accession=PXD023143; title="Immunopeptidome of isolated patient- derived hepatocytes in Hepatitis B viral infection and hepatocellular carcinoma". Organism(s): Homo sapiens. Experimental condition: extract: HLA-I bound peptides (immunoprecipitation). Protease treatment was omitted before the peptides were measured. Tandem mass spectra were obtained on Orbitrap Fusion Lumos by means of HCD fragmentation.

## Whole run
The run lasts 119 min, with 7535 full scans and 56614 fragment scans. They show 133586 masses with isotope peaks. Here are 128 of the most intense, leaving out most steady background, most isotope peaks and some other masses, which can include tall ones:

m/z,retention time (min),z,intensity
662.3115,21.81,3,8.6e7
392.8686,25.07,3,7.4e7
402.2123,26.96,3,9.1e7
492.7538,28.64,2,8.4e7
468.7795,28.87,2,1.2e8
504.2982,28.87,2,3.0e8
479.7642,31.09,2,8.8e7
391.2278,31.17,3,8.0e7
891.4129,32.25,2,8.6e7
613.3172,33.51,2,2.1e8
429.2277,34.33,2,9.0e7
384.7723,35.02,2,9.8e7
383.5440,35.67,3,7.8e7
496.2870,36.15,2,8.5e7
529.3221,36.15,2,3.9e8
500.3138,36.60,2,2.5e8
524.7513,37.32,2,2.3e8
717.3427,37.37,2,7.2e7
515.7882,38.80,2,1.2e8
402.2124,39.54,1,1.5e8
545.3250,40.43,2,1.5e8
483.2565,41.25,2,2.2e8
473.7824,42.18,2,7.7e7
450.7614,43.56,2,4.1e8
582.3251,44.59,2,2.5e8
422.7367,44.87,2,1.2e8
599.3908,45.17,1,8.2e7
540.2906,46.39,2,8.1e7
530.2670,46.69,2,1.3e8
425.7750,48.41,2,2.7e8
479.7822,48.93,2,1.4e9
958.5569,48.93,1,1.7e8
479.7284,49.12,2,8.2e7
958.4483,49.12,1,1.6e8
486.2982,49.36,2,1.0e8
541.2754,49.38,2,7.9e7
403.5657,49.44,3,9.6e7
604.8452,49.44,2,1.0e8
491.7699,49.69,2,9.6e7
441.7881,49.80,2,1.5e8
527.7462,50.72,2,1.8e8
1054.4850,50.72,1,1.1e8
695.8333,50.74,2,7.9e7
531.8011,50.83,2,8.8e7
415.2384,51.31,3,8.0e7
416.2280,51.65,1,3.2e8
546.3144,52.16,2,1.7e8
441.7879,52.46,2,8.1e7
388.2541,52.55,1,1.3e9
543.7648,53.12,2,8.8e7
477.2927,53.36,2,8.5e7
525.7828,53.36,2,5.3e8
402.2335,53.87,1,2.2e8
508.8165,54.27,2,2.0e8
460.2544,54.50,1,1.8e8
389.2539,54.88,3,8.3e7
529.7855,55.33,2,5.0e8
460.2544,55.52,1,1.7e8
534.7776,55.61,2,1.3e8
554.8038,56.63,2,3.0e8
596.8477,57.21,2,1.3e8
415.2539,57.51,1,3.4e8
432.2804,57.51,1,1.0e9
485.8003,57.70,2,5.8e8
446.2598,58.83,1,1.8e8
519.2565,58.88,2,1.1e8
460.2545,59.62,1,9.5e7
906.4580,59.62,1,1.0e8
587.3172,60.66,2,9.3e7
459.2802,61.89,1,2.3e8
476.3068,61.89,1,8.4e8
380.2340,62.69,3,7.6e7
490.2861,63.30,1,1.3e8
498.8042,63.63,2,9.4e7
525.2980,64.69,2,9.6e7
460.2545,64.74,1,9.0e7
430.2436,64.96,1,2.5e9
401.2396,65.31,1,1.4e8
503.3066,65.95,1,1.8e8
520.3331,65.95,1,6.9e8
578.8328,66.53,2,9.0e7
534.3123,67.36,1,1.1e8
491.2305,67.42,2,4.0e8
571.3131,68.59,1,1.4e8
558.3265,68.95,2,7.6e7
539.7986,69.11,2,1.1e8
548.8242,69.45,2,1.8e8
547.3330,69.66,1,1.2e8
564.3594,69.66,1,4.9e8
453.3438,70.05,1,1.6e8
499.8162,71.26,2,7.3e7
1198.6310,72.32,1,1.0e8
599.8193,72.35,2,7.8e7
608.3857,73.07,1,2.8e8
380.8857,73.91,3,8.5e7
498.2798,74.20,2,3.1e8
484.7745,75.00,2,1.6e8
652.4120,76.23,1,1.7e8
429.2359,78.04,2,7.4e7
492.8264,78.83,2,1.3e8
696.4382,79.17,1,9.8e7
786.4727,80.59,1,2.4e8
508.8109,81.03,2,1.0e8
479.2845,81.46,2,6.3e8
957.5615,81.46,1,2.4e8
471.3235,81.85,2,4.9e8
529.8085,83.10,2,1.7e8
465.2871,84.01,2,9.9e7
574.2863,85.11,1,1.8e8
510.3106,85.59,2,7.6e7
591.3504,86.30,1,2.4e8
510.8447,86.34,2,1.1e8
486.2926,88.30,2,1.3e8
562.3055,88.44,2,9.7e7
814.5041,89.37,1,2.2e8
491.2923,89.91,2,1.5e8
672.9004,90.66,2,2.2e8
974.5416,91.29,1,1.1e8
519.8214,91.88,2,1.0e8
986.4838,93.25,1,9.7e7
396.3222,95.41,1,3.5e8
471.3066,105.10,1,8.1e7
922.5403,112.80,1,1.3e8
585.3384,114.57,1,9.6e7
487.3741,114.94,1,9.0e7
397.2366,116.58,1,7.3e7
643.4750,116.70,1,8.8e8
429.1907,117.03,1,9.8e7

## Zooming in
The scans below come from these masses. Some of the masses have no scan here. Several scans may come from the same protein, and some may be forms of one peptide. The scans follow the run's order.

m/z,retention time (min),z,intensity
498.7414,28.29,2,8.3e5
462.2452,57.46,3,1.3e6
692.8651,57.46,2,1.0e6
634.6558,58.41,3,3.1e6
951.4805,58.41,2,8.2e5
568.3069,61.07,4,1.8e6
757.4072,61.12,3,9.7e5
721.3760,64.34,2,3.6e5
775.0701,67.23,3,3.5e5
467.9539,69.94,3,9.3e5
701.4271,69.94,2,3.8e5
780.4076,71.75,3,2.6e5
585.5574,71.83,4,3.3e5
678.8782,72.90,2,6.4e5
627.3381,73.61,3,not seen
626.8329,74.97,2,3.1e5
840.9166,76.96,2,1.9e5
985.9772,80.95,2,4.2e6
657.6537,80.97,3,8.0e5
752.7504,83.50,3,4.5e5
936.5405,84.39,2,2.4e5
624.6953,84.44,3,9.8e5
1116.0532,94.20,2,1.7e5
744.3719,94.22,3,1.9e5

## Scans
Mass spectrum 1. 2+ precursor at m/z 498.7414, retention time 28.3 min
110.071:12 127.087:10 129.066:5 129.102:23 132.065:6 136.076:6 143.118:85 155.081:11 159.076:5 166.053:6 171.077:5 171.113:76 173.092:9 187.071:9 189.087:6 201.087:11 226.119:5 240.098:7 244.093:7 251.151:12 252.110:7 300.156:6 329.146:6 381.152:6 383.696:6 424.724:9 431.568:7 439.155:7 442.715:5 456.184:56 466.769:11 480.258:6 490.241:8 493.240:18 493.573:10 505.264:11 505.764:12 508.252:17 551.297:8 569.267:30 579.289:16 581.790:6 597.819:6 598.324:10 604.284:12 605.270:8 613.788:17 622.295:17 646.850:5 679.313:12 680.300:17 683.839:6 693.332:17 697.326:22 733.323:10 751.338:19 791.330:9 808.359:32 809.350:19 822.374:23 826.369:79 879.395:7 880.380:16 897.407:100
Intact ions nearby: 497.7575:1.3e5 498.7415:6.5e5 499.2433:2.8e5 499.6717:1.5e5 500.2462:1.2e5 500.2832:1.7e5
Labelled peaks: 110.071 immonium H; 143.118 a2; 171.113 b2; 173.092 internal AE-CO; 187.071 y2-H2O; 201.087 internal AE; 244.093 internal NE; 251.151 internal LH; 252.110 internal HN; 300.156 b3; 329.146 internal AEQ; 381.152 internal HNE; 439.155 y4-NH3; 456.184 y4; 508.252 internal EQLH; 569.267 y5; 679.313 y6-H2O; 680.300 y6-NH3; 697.326 y6; 808.359 y7-H2O; 809.350 y7-NH3; 826.369 y7; 879.395 y8-H2O; 880.380 y8-NH3; 897.407 y8
Best candidate: VAEQLHNEG (confidence 99%)
Protein: Carbamoyl-phosphate synthase [ammonia], mitochondrial (CPS1, P31327)

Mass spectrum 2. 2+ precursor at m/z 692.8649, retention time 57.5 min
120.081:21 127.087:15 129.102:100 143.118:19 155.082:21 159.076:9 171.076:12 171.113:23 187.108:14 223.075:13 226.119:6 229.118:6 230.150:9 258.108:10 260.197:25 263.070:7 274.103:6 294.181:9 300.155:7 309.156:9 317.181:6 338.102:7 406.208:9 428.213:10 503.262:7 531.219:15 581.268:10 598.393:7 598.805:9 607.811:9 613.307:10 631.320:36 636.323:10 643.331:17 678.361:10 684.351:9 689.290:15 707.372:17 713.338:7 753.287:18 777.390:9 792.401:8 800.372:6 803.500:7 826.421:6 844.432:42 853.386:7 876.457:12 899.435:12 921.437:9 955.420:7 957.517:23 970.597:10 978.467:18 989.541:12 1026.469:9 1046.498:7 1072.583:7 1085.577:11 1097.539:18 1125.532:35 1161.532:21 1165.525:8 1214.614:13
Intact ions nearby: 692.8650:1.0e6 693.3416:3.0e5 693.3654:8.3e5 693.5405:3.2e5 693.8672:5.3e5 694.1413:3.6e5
Against scan 1, the neutral mass is about 388.25 Da heavier. The peaks in common include scan 1's b2 and b3. Moved by the same mass: scan 1's y4 to 844.432 (y7 here), y5 to 957.517 (y8 here), y6 to 1085.577 (y9 here), y7 to 1214.614 (y10 here).
Labelled peaks: 120.081 immonium F; 143.118 a2; 171.113 b2; 260.197 y2; 300.155 b3; 428.213 b4; 598.805 y10-H2O(2+); 607.811 y10(2+); 643.331 y11(2+); 678.361 b6; 684.351 prec-NH3(2+); 707.372 y6; 792.401 b7; 826.421 y7-H2O; 844.432 y7; 921.437 b8; 957.517 y8; 978.467 b9; 1085.577 y9; 1097.539 a10; 1125.532 b10; 1214.614 y10
Best candidate: VAEQLHNEGFKL (confidence 99%)
Protein: Carbamoyl-phosphate synthase [ammonia], mitochondrial (CPS1, P31327)

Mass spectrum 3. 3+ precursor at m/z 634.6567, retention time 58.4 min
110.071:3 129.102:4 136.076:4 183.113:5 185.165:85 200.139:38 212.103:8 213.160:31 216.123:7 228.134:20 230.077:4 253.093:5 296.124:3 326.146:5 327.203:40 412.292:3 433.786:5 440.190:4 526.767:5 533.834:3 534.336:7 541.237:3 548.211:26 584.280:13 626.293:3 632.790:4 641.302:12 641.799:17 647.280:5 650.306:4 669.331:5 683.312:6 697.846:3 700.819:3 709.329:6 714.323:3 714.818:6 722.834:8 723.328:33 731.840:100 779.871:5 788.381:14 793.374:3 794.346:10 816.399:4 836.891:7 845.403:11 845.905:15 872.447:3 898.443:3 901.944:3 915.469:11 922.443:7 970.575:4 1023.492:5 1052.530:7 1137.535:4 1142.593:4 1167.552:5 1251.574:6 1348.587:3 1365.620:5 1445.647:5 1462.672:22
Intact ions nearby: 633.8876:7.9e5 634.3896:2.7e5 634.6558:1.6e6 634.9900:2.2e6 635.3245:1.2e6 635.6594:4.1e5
Labelled peaks: 110.071 immonium H; 136.076 immonium Y; 185.165 a2; 200.139 internal IN-CO; 212.103 internal PN; 213.160 b2; 228.134 internal IN; 230.077 internal DN; 253.093 internal HD; 296.124 y2; 326.146 internal PNN; 327.203 b3; 440.190 internal PNNN; 541.237 internal PNNNT; 548.211 y4; 626.293 y10(2+); 647.280 y5; 669.331 internal PNNNTK; 683.312 y11(2+); 722.834 y12-H2O(2+); 723.328 y12-NH3(2+); 731.840 y12(2+); 779.871 y13-NH3(2+); 788.381 y13(2+); 794.346 y6; 836.891 y14-NH3(2+); 845.403 y14(2+); 845.905 y14(2+) 13C; 901.944 y15(2+); 922.443 y7; 1023.492 y8; 1137.535 y9; 1251.574 y10; 1348.587 y11-NH3; 1365.620 y11; 1445.647 y12-NH3; 1462.672 y12
Best candidate: VINLPNNNTKFVHDNY (confidence 99%)
Protein: Carbamoyl-phosphate synthase [ammonia], mitochondrial (CPS1, P31327)

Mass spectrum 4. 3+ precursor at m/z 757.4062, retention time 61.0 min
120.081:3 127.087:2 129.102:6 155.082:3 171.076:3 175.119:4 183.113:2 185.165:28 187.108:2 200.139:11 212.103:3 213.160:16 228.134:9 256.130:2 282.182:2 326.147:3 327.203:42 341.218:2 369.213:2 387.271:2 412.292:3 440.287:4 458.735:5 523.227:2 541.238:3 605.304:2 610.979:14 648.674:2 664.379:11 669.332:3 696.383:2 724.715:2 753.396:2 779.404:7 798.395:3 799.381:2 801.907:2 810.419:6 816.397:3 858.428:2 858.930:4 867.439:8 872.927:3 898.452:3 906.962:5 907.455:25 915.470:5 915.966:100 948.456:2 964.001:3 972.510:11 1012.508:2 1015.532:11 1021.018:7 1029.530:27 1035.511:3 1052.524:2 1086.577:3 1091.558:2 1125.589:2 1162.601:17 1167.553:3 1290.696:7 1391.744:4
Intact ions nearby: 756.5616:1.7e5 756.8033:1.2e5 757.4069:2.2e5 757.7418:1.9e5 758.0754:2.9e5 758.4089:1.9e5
Relative to scan 3, the neutral mass is about 368.25 Da heavier. Shared peaks include that scan's b2 and b3. Moved by the same mass: that scan's y2 to 664.379 (y5 here), y5 to 1015.532 (y8 here), y6 to 1162.601 (y9 here), y7 to 1290.696 (y10 here), y8 to 1391.744 (y11 here).
Labelled peaks: 120.081 immonium F; 175.119 y1; 185.165 a2; 200.139 internal IN-CO; 212.103 internal PN; 213.160 b2; 228.134 internal IN; 326.147 internal PNN; 327.203 b3; 341.218 internal INL; 387.271 y3; 412.292 a4; 440.287 b4; 458.735 y7(2+); 541.238 internal PNNNT; 648.674 y16(3+); 664.379 y5; 669.332 internal PNNNTK; 753.396 y12(2+); 779.404 y6; 801.907 y13-NH3(2+); 810.419 y13(2+); 858.428 y14-H2O(2+); 858.930 y14-NH3(2+); 867.439 y14(2+); 898.452 y7-H2O; 906.962 y15-H2O(2+); 907.455 y15-NH3(2+); 915.966 y15(2+); 964.001 y16-NH3(2+); 972.510 y16(2+); 1015.532 y8; 1021.018 y17-NH3(2+); 1029.530 y17(2+); 1162.601 y9; 1290.696 y10; 1391.744 y11
Best candidate: VINLPNNNTKFVHDNYVIR (confidence 99%)
Protein: Carbamoyl-phosphate synthase [ammonia], mitochondrial (CPS1, P31327)

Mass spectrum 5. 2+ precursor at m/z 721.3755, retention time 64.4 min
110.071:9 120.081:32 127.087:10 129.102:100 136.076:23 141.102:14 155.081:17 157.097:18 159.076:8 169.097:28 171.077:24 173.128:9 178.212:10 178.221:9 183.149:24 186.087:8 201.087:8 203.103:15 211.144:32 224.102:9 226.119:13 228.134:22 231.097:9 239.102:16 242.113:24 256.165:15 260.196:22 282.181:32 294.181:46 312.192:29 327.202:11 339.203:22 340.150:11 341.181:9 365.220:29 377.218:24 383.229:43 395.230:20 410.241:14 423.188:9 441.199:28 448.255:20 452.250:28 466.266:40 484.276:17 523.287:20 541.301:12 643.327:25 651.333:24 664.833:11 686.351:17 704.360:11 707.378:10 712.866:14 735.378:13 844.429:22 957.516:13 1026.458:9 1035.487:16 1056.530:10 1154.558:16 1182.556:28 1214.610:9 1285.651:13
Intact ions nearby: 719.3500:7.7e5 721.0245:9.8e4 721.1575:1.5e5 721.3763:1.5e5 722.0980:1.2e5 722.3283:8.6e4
Against scan 2, this peptide measures about 57.02 Da heavier. Shared peaks include scan 2's y2, y6, y7, y8, y10 and y11(2+). Moved by the same mass: that scan's b2 to 228.134 (b3 here), b6 to 735.378 (b7 here), b9 to 1035.487 (b10 here), b10 to 1182.556 (b11 here).
Labelled peaks: 110.071 immonium H; 120.081 immonium F; 129.102 a2; 157.097 b2; 228.134 b3; 260.196 y2; 643.327 y11(2+); 707.378 y6; 712.866 prec-NH3(2+); 735.378 b7; 844.429 y7; 957.516 y8; 1035.487 b10; 1154.558 a11; 1182.556 b11; 1214.610 y10; 1285.651 y11
Best candidate: GVAEQLHNEGFKL (confidence 99%)
Protein: Carbamoyl-phosphate synthase [ammonia], mitochondrial (CPS1, P31327)

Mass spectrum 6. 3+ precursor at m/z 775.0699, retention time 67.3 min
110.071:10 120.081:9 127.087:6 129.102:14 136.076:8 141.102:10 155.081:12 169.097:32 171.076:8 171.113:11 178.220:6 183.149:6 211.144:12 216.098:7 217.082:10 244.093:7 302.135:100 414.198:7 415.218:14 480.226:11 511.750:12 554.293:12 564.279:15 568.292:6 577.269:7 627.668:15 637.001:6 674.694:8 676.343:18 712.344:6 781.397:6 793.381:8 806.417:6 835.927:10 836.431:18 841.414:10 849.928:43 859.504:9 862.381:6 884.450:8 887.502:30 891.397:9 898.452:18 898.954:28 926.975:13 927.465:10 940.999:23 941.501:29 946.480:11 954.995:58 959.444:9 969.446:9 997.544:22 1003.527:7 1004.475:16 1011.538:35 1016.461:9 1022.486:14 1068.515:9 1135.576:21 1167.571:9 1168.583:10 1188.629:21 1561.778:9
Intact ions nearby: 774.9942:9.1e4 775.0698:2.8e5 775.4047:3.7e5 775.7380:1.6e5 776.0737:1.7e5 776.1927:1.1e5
Labelled peaks: 110.071 immonium H; 141.102 internal PA-CO; 169.097 internal PA; 171.113 b2; 183.149 internal LP-CO; 211.144 internal LP; 216.098 internal EN-CO; 244.093 internal EN; 302.135 y3; 414.198 b4; 415.218 y4; 511.750 b9(2+); 564.279 internal PTLDH; 568.292 b10(2+); 781.397 b14(2+); 841.414 b15-NH3(2+); 849.928 b15(2+); 898.452 b16(2+); 898.954 b16(2+) 13C; 946.480 b17-NH3(2+); 954.995 b17(2+); 1003.527 y18-H2O(2+); 1004.475 b9-H2O; 1011.538 b18(2+); 1022.486 b9; 1135.576 b10; 1188.629 y11; 1561.778 b14
Best candidate: IGENVDEKHLPTLDHPIIPAD (confidence 90%)
Protein: Carbamoyl-phosphate synthase [ammonia], mitochondrial (CPS1, P31327)

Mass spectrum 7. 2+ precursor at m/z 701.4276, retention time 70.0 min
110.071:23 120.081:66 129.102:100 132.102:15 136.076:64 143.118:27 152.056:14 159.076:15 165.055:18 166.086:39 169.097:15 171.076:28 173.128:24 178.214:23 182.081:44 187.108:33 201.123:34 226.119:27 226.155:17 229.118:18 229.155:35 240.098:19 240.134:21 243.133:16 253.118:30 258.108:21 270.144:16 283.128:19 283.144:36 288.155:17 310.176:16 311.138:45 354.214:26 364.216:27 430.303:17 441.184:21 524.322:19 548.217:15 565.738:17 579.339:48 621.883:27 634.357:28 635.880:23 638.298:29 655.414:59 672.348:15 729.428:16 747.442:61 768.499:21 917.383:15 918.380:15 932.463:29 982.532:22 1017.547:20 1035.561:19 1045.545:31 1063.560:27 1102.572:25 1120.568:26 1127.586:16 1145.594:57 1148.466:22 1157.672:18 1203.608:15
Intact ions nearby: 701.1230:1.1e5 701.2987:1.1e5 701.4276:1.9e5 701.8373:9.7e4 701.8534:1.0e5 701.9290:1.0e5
Labelled peaks: 120.081 immonium F; 132.102 y1; 173.128 a2; 201.123 b2; 354.214 internal PQK; 430.303 y4; 524.322 internal PQKGI; 579.339 b11(2+); 634.357 b6; 635.880 b12(2+); 655.414 y6; 729.428 b7-H2O; 747.442 b7; 768.499 y7; 1157.672 b11
Best candidate: LSTGFKIPQKGIL (confidence 95%)
Protein: Carbamoyl-phosphate synthase [ammonia], mitochondrial (CPS1, P31327)

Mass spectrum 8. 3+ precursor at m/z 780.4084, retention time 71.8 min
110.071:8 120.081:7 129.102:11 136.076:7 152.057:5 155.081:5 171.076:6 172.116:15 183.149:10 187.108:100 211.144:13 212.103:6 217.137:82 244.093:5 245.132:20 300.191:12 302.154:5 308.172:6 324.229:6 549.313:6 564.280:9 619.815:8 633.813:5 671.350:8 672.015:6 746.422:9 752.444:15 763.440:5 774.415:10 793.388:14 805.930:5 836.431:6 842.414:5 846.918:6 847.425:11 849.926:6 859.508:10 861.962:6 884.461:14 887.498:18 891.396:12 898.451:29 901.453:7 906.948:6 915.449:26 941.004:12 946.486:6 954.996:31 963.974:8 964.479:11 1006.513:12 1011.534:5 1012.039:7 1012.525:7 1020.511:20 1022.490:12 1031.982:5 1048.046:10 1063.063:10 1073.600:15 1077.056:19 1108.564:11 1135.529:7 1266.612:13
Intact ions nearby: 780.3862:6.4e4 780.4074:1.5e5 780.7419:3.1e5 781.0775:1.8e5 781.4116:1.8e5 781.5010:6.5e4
Labelled peaks: 110.071 immonium H; 183.149 internal LP-CO; 187.108 y2; 211.144 internal LP; 217.137 a2; 244.093 internal EN; 245.132 b2; 300.191 y3; 302.154 b3; 324.229 internal PII; 564.280 internal PTLDH; 633.813 b11(2+); 846.918 b15(2+); 847.425 b15(2+) 13C; 915.449 b16(2+); 963.974 b17(2+); 964.479 b17(2+) 13C; 1020.511 b18(2+); 1048.046 y19(2+); 1073.600 y10; 1077.056 b19(2+); 1135.529 b10-H2O; 1266.612 b11
Best candidate: MIGENVDEKHLPTLDHPIIPA (confidence 90%)
Protein: Carbamoyl-phosphate synthase [ammonia], mitochondrial (CPS1, P31327)

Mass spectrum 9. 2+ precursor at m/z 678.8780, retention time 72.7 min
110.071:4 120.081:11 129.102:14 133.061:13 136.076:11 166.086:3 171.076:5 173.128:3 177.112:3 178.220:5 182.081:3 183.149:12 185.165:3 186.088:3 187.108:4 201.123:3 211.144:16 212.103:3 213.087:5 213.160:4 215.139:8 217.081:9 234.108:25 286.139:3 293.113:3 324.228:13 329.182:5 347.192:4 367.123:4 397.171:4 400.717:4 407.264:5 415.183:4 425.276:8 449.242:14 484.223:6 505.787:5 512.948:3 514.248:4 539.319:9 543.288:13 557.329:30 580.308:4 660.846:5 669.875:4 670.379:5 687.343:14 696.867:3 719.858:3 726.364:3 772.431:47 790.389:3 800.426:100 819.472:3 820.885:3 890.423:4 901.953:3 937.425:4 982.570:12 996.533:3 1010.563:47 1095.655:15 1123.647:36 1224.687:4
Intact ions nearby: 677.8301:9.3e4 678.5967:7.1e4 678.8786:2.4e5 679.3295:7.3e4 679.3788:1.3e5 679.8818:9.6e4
Labelled peaks: 133.061 y1; 183.149 internal IP-CO; 211.144 internal IP; 215.139 internal LT; 217.081 y2-NH3; 234.108 y2; 286.139 internal AVD; 324.228 internal IPL; 329.182 y3-H2O; 347.192 y3; 400.717 b8(2+); 425.276 internal PLLT; 449.242 b9(2+); 505.787 b10(2+); 539.319 y5-H2O; 543.288 b5; 557.329 y5; 669.875 prec-H2O(2+); 670.379 prec-H2O(2+) 13C; 687.343 b7; 772.431 a8; 800.426 b8; 982.570 a10; 1010.563 b10; 1095.655 a11; 1123.647 b11; 1224.687 b12
Best candidate: RTAVDSGIPLLTN (confidence 98%)
Protein: Carbamoyl-phosphate synthase [ammonia], mitochondrial (CPS1, P31327)

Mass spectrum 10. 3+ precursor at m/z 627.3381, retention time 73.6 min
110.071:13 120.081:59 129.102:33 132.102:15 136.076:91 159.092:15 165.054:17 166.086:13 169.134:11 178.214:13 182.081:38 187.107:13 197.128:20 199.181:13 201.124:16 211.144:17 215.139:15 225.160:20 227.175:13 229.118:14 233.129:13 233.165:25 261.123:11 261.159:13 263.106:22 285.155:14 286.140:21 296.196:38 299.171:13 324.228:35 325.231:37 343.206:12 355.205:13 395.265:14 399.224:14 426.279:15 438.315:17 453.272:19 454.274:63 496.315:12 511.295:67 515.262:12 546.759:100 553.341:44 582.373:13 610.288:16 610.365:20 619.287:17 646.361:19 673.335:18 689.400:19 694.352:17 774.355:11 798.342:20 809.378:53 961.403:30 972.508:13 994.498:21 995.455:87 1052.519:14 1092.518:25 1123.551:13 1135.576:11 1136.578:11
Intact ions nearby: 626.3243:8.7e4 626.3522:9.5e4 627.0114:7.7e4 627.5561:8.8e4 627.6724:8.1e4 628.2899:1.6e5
Labelled peaks: 110.071 immonium H; 136.076 immonium Y; 201.124 a2; 229.118 b2; 263.106 y2; 646.361 y6; 689.400 b6; 972.508 b9; 1135.576 b10; 1136.578 b10 13C
Best candidate: LDHPIIPADYVAIKAPM[Oxidation] (confidence 90%)
Protein: Carbamoyl-phosphate synthase [ammonia], mitochondrial (CPS1, P31327)
Probable co-eluting peptide: YPWDLQDRY, charge 2, m/z 628.29; its peaks: 182.081 y1; 261.123 b2; 694.352 y5; 809.378 y6; 995.455 y7; 1092.518 y8

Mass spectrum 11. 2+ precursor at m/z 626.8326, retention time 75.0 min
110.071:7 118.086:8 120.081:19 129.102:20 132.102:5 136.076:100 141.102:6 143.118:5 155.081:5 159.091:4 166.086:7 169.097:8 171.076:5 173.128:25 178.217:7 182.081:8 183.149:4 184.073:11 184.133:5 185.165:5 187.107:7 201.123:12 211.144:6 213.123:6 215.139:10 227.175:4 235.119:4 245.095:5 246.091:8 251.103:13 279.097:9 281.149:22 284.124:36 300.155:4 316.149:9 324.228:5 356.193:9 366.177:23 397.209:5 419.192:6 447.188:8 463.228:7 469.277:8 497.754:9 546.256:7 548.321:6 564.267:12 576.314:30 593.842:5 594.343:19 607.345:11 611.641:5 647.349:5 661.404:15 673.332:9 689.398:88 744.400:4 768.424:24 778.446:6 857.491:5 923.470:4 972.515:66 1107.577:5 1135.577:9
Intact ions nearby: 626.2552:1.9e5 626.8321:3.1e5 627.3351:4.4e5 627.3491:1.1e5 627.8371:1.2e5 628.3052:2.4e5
Compared with scan 10, the neutral mass is about 627.34 Da lighter. The peaks in common include scan 10's b6, b9 and b10.
Labelled peaks: 110.071 immonium H; 118.086 y1; 136.076 immonium Y; 141.102 internal PA-CO; 169.097 internal PA; 183.149 internal PI-CO; 201.123 a2; 211.144 internal PI; 227.175 internal II; 235.119 internal HP; 251.103 internal DY-CO; 279.097 internal DY; 281.149 y2; 284.124 internal PAD; 324.228 internal PII; 366.177 b3; 397.209 internal IPAD; 447.188 internal PADY; 463.228 b4; 546.256 y5-H2O; 548.321 a5; 564.267 y5; 576.314 b5; 607.345 internal PIIPAD; 661.404 a6; 689.398 b6; 857.491 b8; 972.515 b9; 1107.577 a10; 1135.577 b10
Best candidate: LDHPIIPADYV (confidence 99%)
Protein: Carbamoyl-phosphate synthase [ammonia], mitochondrial (CPS1, P31327)

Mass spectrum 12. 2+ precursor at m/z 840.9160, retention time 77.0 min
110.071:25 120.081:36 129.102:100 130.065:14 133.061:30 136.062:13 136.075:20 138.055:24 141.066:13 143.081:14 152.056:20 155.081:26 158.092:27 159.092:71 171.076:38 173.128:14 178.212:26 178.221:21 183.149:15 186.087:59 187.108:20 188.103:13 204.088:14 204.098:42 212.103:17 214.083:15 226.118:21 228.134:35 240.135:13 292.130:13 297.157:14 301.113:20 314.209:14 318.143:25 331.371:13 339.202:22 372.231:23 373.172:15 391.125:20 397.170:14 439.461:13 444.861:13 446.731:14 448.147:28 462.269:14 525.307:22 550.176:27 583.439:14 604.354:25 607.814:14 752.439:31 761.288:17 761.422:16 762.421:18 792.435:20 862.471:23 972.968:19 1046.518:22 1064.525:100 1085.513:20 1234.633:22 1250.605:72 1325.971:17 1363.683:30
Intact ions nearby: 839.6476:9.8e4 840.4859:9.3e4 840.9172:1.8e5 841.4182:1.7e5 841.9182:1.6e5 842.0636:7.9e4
Labelled peaks: 120.081 immonium F; 133.061 y1; 159.092 immonium W; 186.087 y2-H2O; 204.098 y2; 301.113 y3-NH3; 318.143 y3; 372.231 b3-NH3; 373.172 internal ATEA; 761.422 b7; 862.471 b8; 1046.518 b10-H2O; 1064.525 b10; 1250.605 b11; 1363.683 b12
Best candidate: KLFATEATSDWLNAN (confidence 99%)
Protein: Carbamoyl-phosphate synthase [ammonia], mitochondrial (CPS1, P31327)

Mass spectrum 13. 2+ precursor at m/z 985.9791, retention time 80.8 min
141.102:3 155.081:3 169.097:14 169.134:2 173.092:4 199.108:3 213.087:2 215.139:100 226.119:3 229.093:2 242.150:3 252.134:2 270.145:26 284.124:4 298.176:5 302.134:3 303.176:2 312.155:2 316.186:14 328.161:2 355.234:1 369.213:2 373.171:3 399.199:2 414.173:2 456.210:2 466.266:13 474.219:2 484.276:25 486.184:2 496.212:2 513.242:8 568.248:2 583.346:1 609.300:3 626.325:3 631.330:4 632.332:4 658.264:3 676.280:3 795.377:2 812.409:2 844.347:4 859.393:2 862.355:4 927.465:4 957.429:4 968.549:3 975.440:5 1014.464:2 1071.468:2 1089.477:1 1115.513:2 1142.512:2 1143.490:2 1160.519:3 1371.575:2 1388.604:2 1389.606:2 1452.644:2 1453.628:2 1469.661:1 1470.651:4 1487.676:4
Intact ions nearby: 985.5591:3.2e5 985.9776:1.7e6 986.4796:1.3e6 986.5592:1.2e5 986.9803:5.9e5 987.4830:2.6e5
Labelled peaks: 141.102 internal PA-CO; 155.081 b2-H2O; 169.097 internal PA; 173.092 b2; 199.108 internal TP; 215.139 y2; 229.093 internal NN; 252.134 internal PAT-H2O; 270.145 internal PAT; 284.124 b3-H2O; 298.176 y3-H2O; 302.134 b3; 316.186 y3; 328.161 internal NNV; 369.213 y4-H2O; 373.171 b4; 399.199 internal ANNV; 414.173 internal NANN; 456.210 b5-H2O; 466.266 y5-H2O; 474.219 b5; 484.276 y5; 583.346 y6; 658.264 b7-H2O; 676.280 b7; 844.347 b8-H2O; 862.355 b8; 957.429 b9-H2O; 975.440 b9; 1071.468 b10-H2O; 1089.477 b10; 1142.512 b11-H2O; 1143.490 b11-NH3; 1160.519 b11; 1371.575 b13-NH3; 1388.604 b13; 1389.606 b13 13C; 1469.661 b14-H2O; 1470.651 b14-NH3; 1487.676 b14
Best candidate: ATEATSDWLNANNVPATPV (confidence 99%)
Protein: Carbamoyl-phosphate synthase [ammonia], mitochondrial (CPS1, P31327)

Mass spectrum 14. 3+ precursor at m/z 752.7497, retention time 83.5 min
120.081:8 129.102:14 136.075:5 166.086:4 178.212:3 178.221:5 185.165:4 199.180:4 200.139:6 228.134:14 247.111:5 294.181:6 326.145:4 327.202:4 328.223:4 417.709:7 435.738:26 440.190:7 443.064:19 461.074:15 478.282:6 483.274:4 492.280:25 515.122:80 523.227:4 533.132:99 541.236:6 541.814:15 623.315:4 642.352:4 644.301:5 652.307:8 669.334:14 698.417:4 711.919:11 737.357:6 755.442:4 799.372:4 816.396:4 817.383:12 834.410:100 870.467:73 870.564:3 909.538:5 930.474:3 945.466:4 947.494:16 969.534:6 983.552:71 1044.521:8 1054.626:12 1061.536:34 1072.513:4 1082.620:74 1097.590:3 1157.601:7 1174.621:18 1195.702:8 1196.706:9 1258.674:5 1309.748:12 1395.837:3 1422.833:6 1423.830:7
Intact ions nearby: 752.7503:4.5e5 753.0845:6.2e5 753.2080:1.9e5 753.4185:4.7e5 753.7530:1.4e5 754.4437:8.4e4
Labelled peaks: 120.081 immonium F; 166.086 y1; 199.180 a2; 200.139 internal IN-CO; 228.134 internal IN; 294.181 y2; 326.145 internal PNN; 327.202 internal VIN; 417.709 y7(2+); 435.738 b8(2+); 440.190 internal PNNN; 483.274 b9-H2O(2+); 492.280 b9(2+); 541.236 internal PNNNT; 541.814 b10(2+); 623.315 y5; 642.352 b6; 669.334 internal PNNNTK; 711.919 b13(2+); 737.357 y6; 755.442 b7; 816.396 y7-H2O; 817.383 y7-NH3; 834.410 y7; 870.467 b8; 930.474 y8-NH3; 947.494 y8; 983.552 b9; 1054.626 a10; 1061.536 y9; 1082.620 b10; 1157.601 y10-NH3; 1174.621 y10; 1195.702 b11; 1196.706 b11 13C; 1309.748 b12; 1422.833 b13; 1423.830 b13 13C
Best candidate: LIRDGSIDLVINLPNNNTKF (confidence 99%)
Protein: Carbamoyl-phosphate synthase [ammonia], mitochondrial (CPS1, P31327)

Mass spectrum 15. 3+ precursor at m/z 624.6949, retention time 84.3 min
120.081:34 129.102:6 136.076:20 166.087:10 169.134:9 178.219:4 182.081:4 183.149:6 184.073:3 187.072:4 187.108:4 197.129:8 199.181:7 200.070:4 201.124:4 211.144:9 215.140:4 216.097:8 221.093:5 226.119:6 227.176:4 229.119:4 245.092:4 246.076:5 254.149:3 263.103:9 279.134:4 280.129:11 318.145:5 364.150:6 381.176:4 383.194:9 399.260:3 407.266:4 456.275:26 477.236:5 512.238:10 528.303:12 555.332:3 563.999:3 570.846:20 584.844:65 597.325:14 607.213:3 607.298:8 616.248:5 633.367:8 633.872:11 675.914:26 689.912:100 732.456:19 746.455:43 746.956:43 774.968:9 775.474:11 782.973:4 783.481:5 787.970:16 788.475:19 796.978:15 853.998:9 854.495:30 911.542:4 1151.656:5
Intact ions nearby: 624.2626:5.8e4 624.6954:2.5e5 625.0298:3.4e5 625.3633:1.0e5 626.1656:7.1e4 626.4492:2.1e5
Labelled peaks: 120.081 immonium F; 166.087 y1; 183.149 internal IP-CO; 197.129 internal LT-H2O; 199.181 internal LL-CO; 211.144 internal IP; 215.140 internal LT; 216.097 internal TN; 227.176 internal LL; 263.103 y2-NH3; 280.129 y2; 364.150 y3-NH3; 381.176 y3; 456.275 b8(2+); 477.236 y4-NH3; 528.303 b10(2+); 584.844 b11(2+); 633.367 b12(2+); 633.872 b12(2+) 13C; 689.912 b13(2+); 746.455 b14(2+); 746.956 b14(2+) 13C; 787.970 b15-H2O(2+); 788.475 b15-H2O(2+) 13C; 796.978 b15(2+); 853.998 b16(2+); 911.542 b8; 1151.656 b11-NH3
Best candidate: VIRRTAVDSGIPLLTNF (confidence 99%)
Protein: Carbamoyl-phosphate synthase [ammonia], mitochondrial (CPS1, P31327)

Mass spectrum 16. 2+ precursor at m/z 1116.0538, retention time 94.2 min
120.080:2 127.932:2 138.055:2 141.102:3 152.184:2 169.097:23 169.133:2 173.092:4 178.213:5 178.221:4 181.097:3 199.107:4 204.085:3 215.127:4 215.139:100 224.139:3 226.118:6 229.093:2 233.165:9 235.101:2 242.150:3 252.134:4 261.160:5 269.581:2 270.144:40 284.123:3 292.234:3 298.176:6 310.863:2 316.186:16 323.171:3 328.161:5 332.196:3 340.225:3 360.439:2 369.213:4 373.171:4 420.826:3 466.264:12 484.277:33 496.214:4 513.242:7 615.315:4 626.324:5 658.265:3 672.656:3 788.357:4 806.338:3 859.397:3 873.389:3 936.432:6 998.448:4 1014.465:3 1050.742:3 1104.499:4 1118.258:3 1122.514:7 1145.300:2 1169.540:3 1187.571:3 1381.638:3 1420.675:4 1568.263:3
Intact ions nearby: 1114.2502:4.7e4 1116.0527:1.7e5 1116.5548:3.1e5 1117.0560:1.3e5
Compared with scan 13, the neutral mass is about 260.15 Da heavier. Shared peaks include scan 13's y2, y3 and y5. Shifted by that mass: scan 13's b7 to 936.432 (b9 here), b8 to 1122.514 (b10 here), b11 to 1420.675 (b13 here).
Labelled peaks: 120.080 immonium F; 141.102 internal PA-CO; 169.097 internal PA; 173.092 internal AT; 181.097 internal TP-H2O; 199.107 internal TP; 215.139 y2; 229.093 internal NN; 233.165 a2; 252.134 internal PAT-H2O; 261.160 b2; 270.144 internal PAT; 298.176 y3-H2O; 316.186 y3; 328.161 internal NNV; 332.196 b3; 369.213 y4-H2O; 373.171 internal ATEA; 466.264 y5-H2O; 484.277 y5; 615.315 b6-H2O; 936.432 b9; 1104.499 b10-H2O; 1122.514 b10; 1420.675 b13
Best candidate: LFATEATSDWLNANNVPATPV (confidence 90%)
Protein: Carbamoyl-phosphate synthase [ammonia], mitochondrial (CPS1, P31327)

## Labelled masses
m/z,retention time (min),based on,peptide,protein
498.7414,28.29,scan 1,VAEQLHNEG,CPS1
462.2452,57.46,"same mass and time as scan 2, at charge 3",VAEQLHNEGFKL,CPS1
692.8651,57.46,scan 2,VAEQLHNEGFKL,CPS1
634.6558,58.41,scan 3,VINLPNNNTKFVHDNY,CPS1
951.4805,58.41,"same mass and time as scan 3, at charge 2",VINLPNNNTKFVHDNY,CPS1
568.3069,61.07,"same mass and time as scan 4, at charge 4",VINLPNNNTKFVHDNYVIR,CPS1
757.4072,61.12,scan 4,VINLPNNNTKFVHDNYVIR,CPS1
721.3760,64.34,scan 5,GVAEQLHNEGFKL,CPS1
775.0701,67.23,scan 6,IGENVDEKHLPTLDHPIIPAD,CPS1
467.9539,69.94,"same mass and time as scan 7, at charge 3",LSTGFKIPQKGIL,CPS1
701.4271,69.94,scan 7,LSTGFKIPQKGIL,CPS1
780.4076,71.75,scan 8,MIGENVDEKHLPTLDHPIIPA,CPS1
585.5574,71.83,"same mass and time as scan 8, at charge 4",MIGENVDEKHLPTLDHPIIPA,CPS1
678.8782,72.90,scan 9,RTAVDSGIPLLTN,CPS1
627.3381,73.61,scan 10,LDHPIIPADYVAIKAPM[Oxidation],CPS1
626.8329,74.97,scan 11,LDHPIIPADYV,CPS1
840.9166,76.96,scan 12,KLFATEATSDWLNAN,CPS1
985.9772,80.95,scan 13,ATEATSDWLNANNVPATPV,CPS1
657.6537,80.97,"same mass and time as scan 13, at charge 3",ATEATSDWLNANNVPATPV,CPS1
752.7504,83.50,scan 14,LIRDGSIDLVINLPNNNTKF,CPS1
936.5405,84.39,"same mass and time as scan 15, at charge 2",VIRRTAVDSGIPLLTNF,CPS1
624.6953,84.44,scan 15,VIRRTAVDSGIPLLTNF,CPS1
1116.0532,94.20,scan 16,LFATEATSDWLNANNVPATPV,CPS1
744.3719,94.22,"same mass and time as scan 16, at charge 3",LFATEATSDWLNANNVPATPV,CPS1

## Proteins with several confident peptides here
- Scans 1, 2, 3, 4, 5, 6, 7, 8, 9, 10, 11, 12, 13, 14, 15 and 16: 16 peptides of Carbamoyl-phosphate synthase [ammonia], mitochondrial (CPS1, P31327). These scans cover residues 1283-1312, 1351-1363, 1376-1408 and 1426-1467 of its 1500 residues.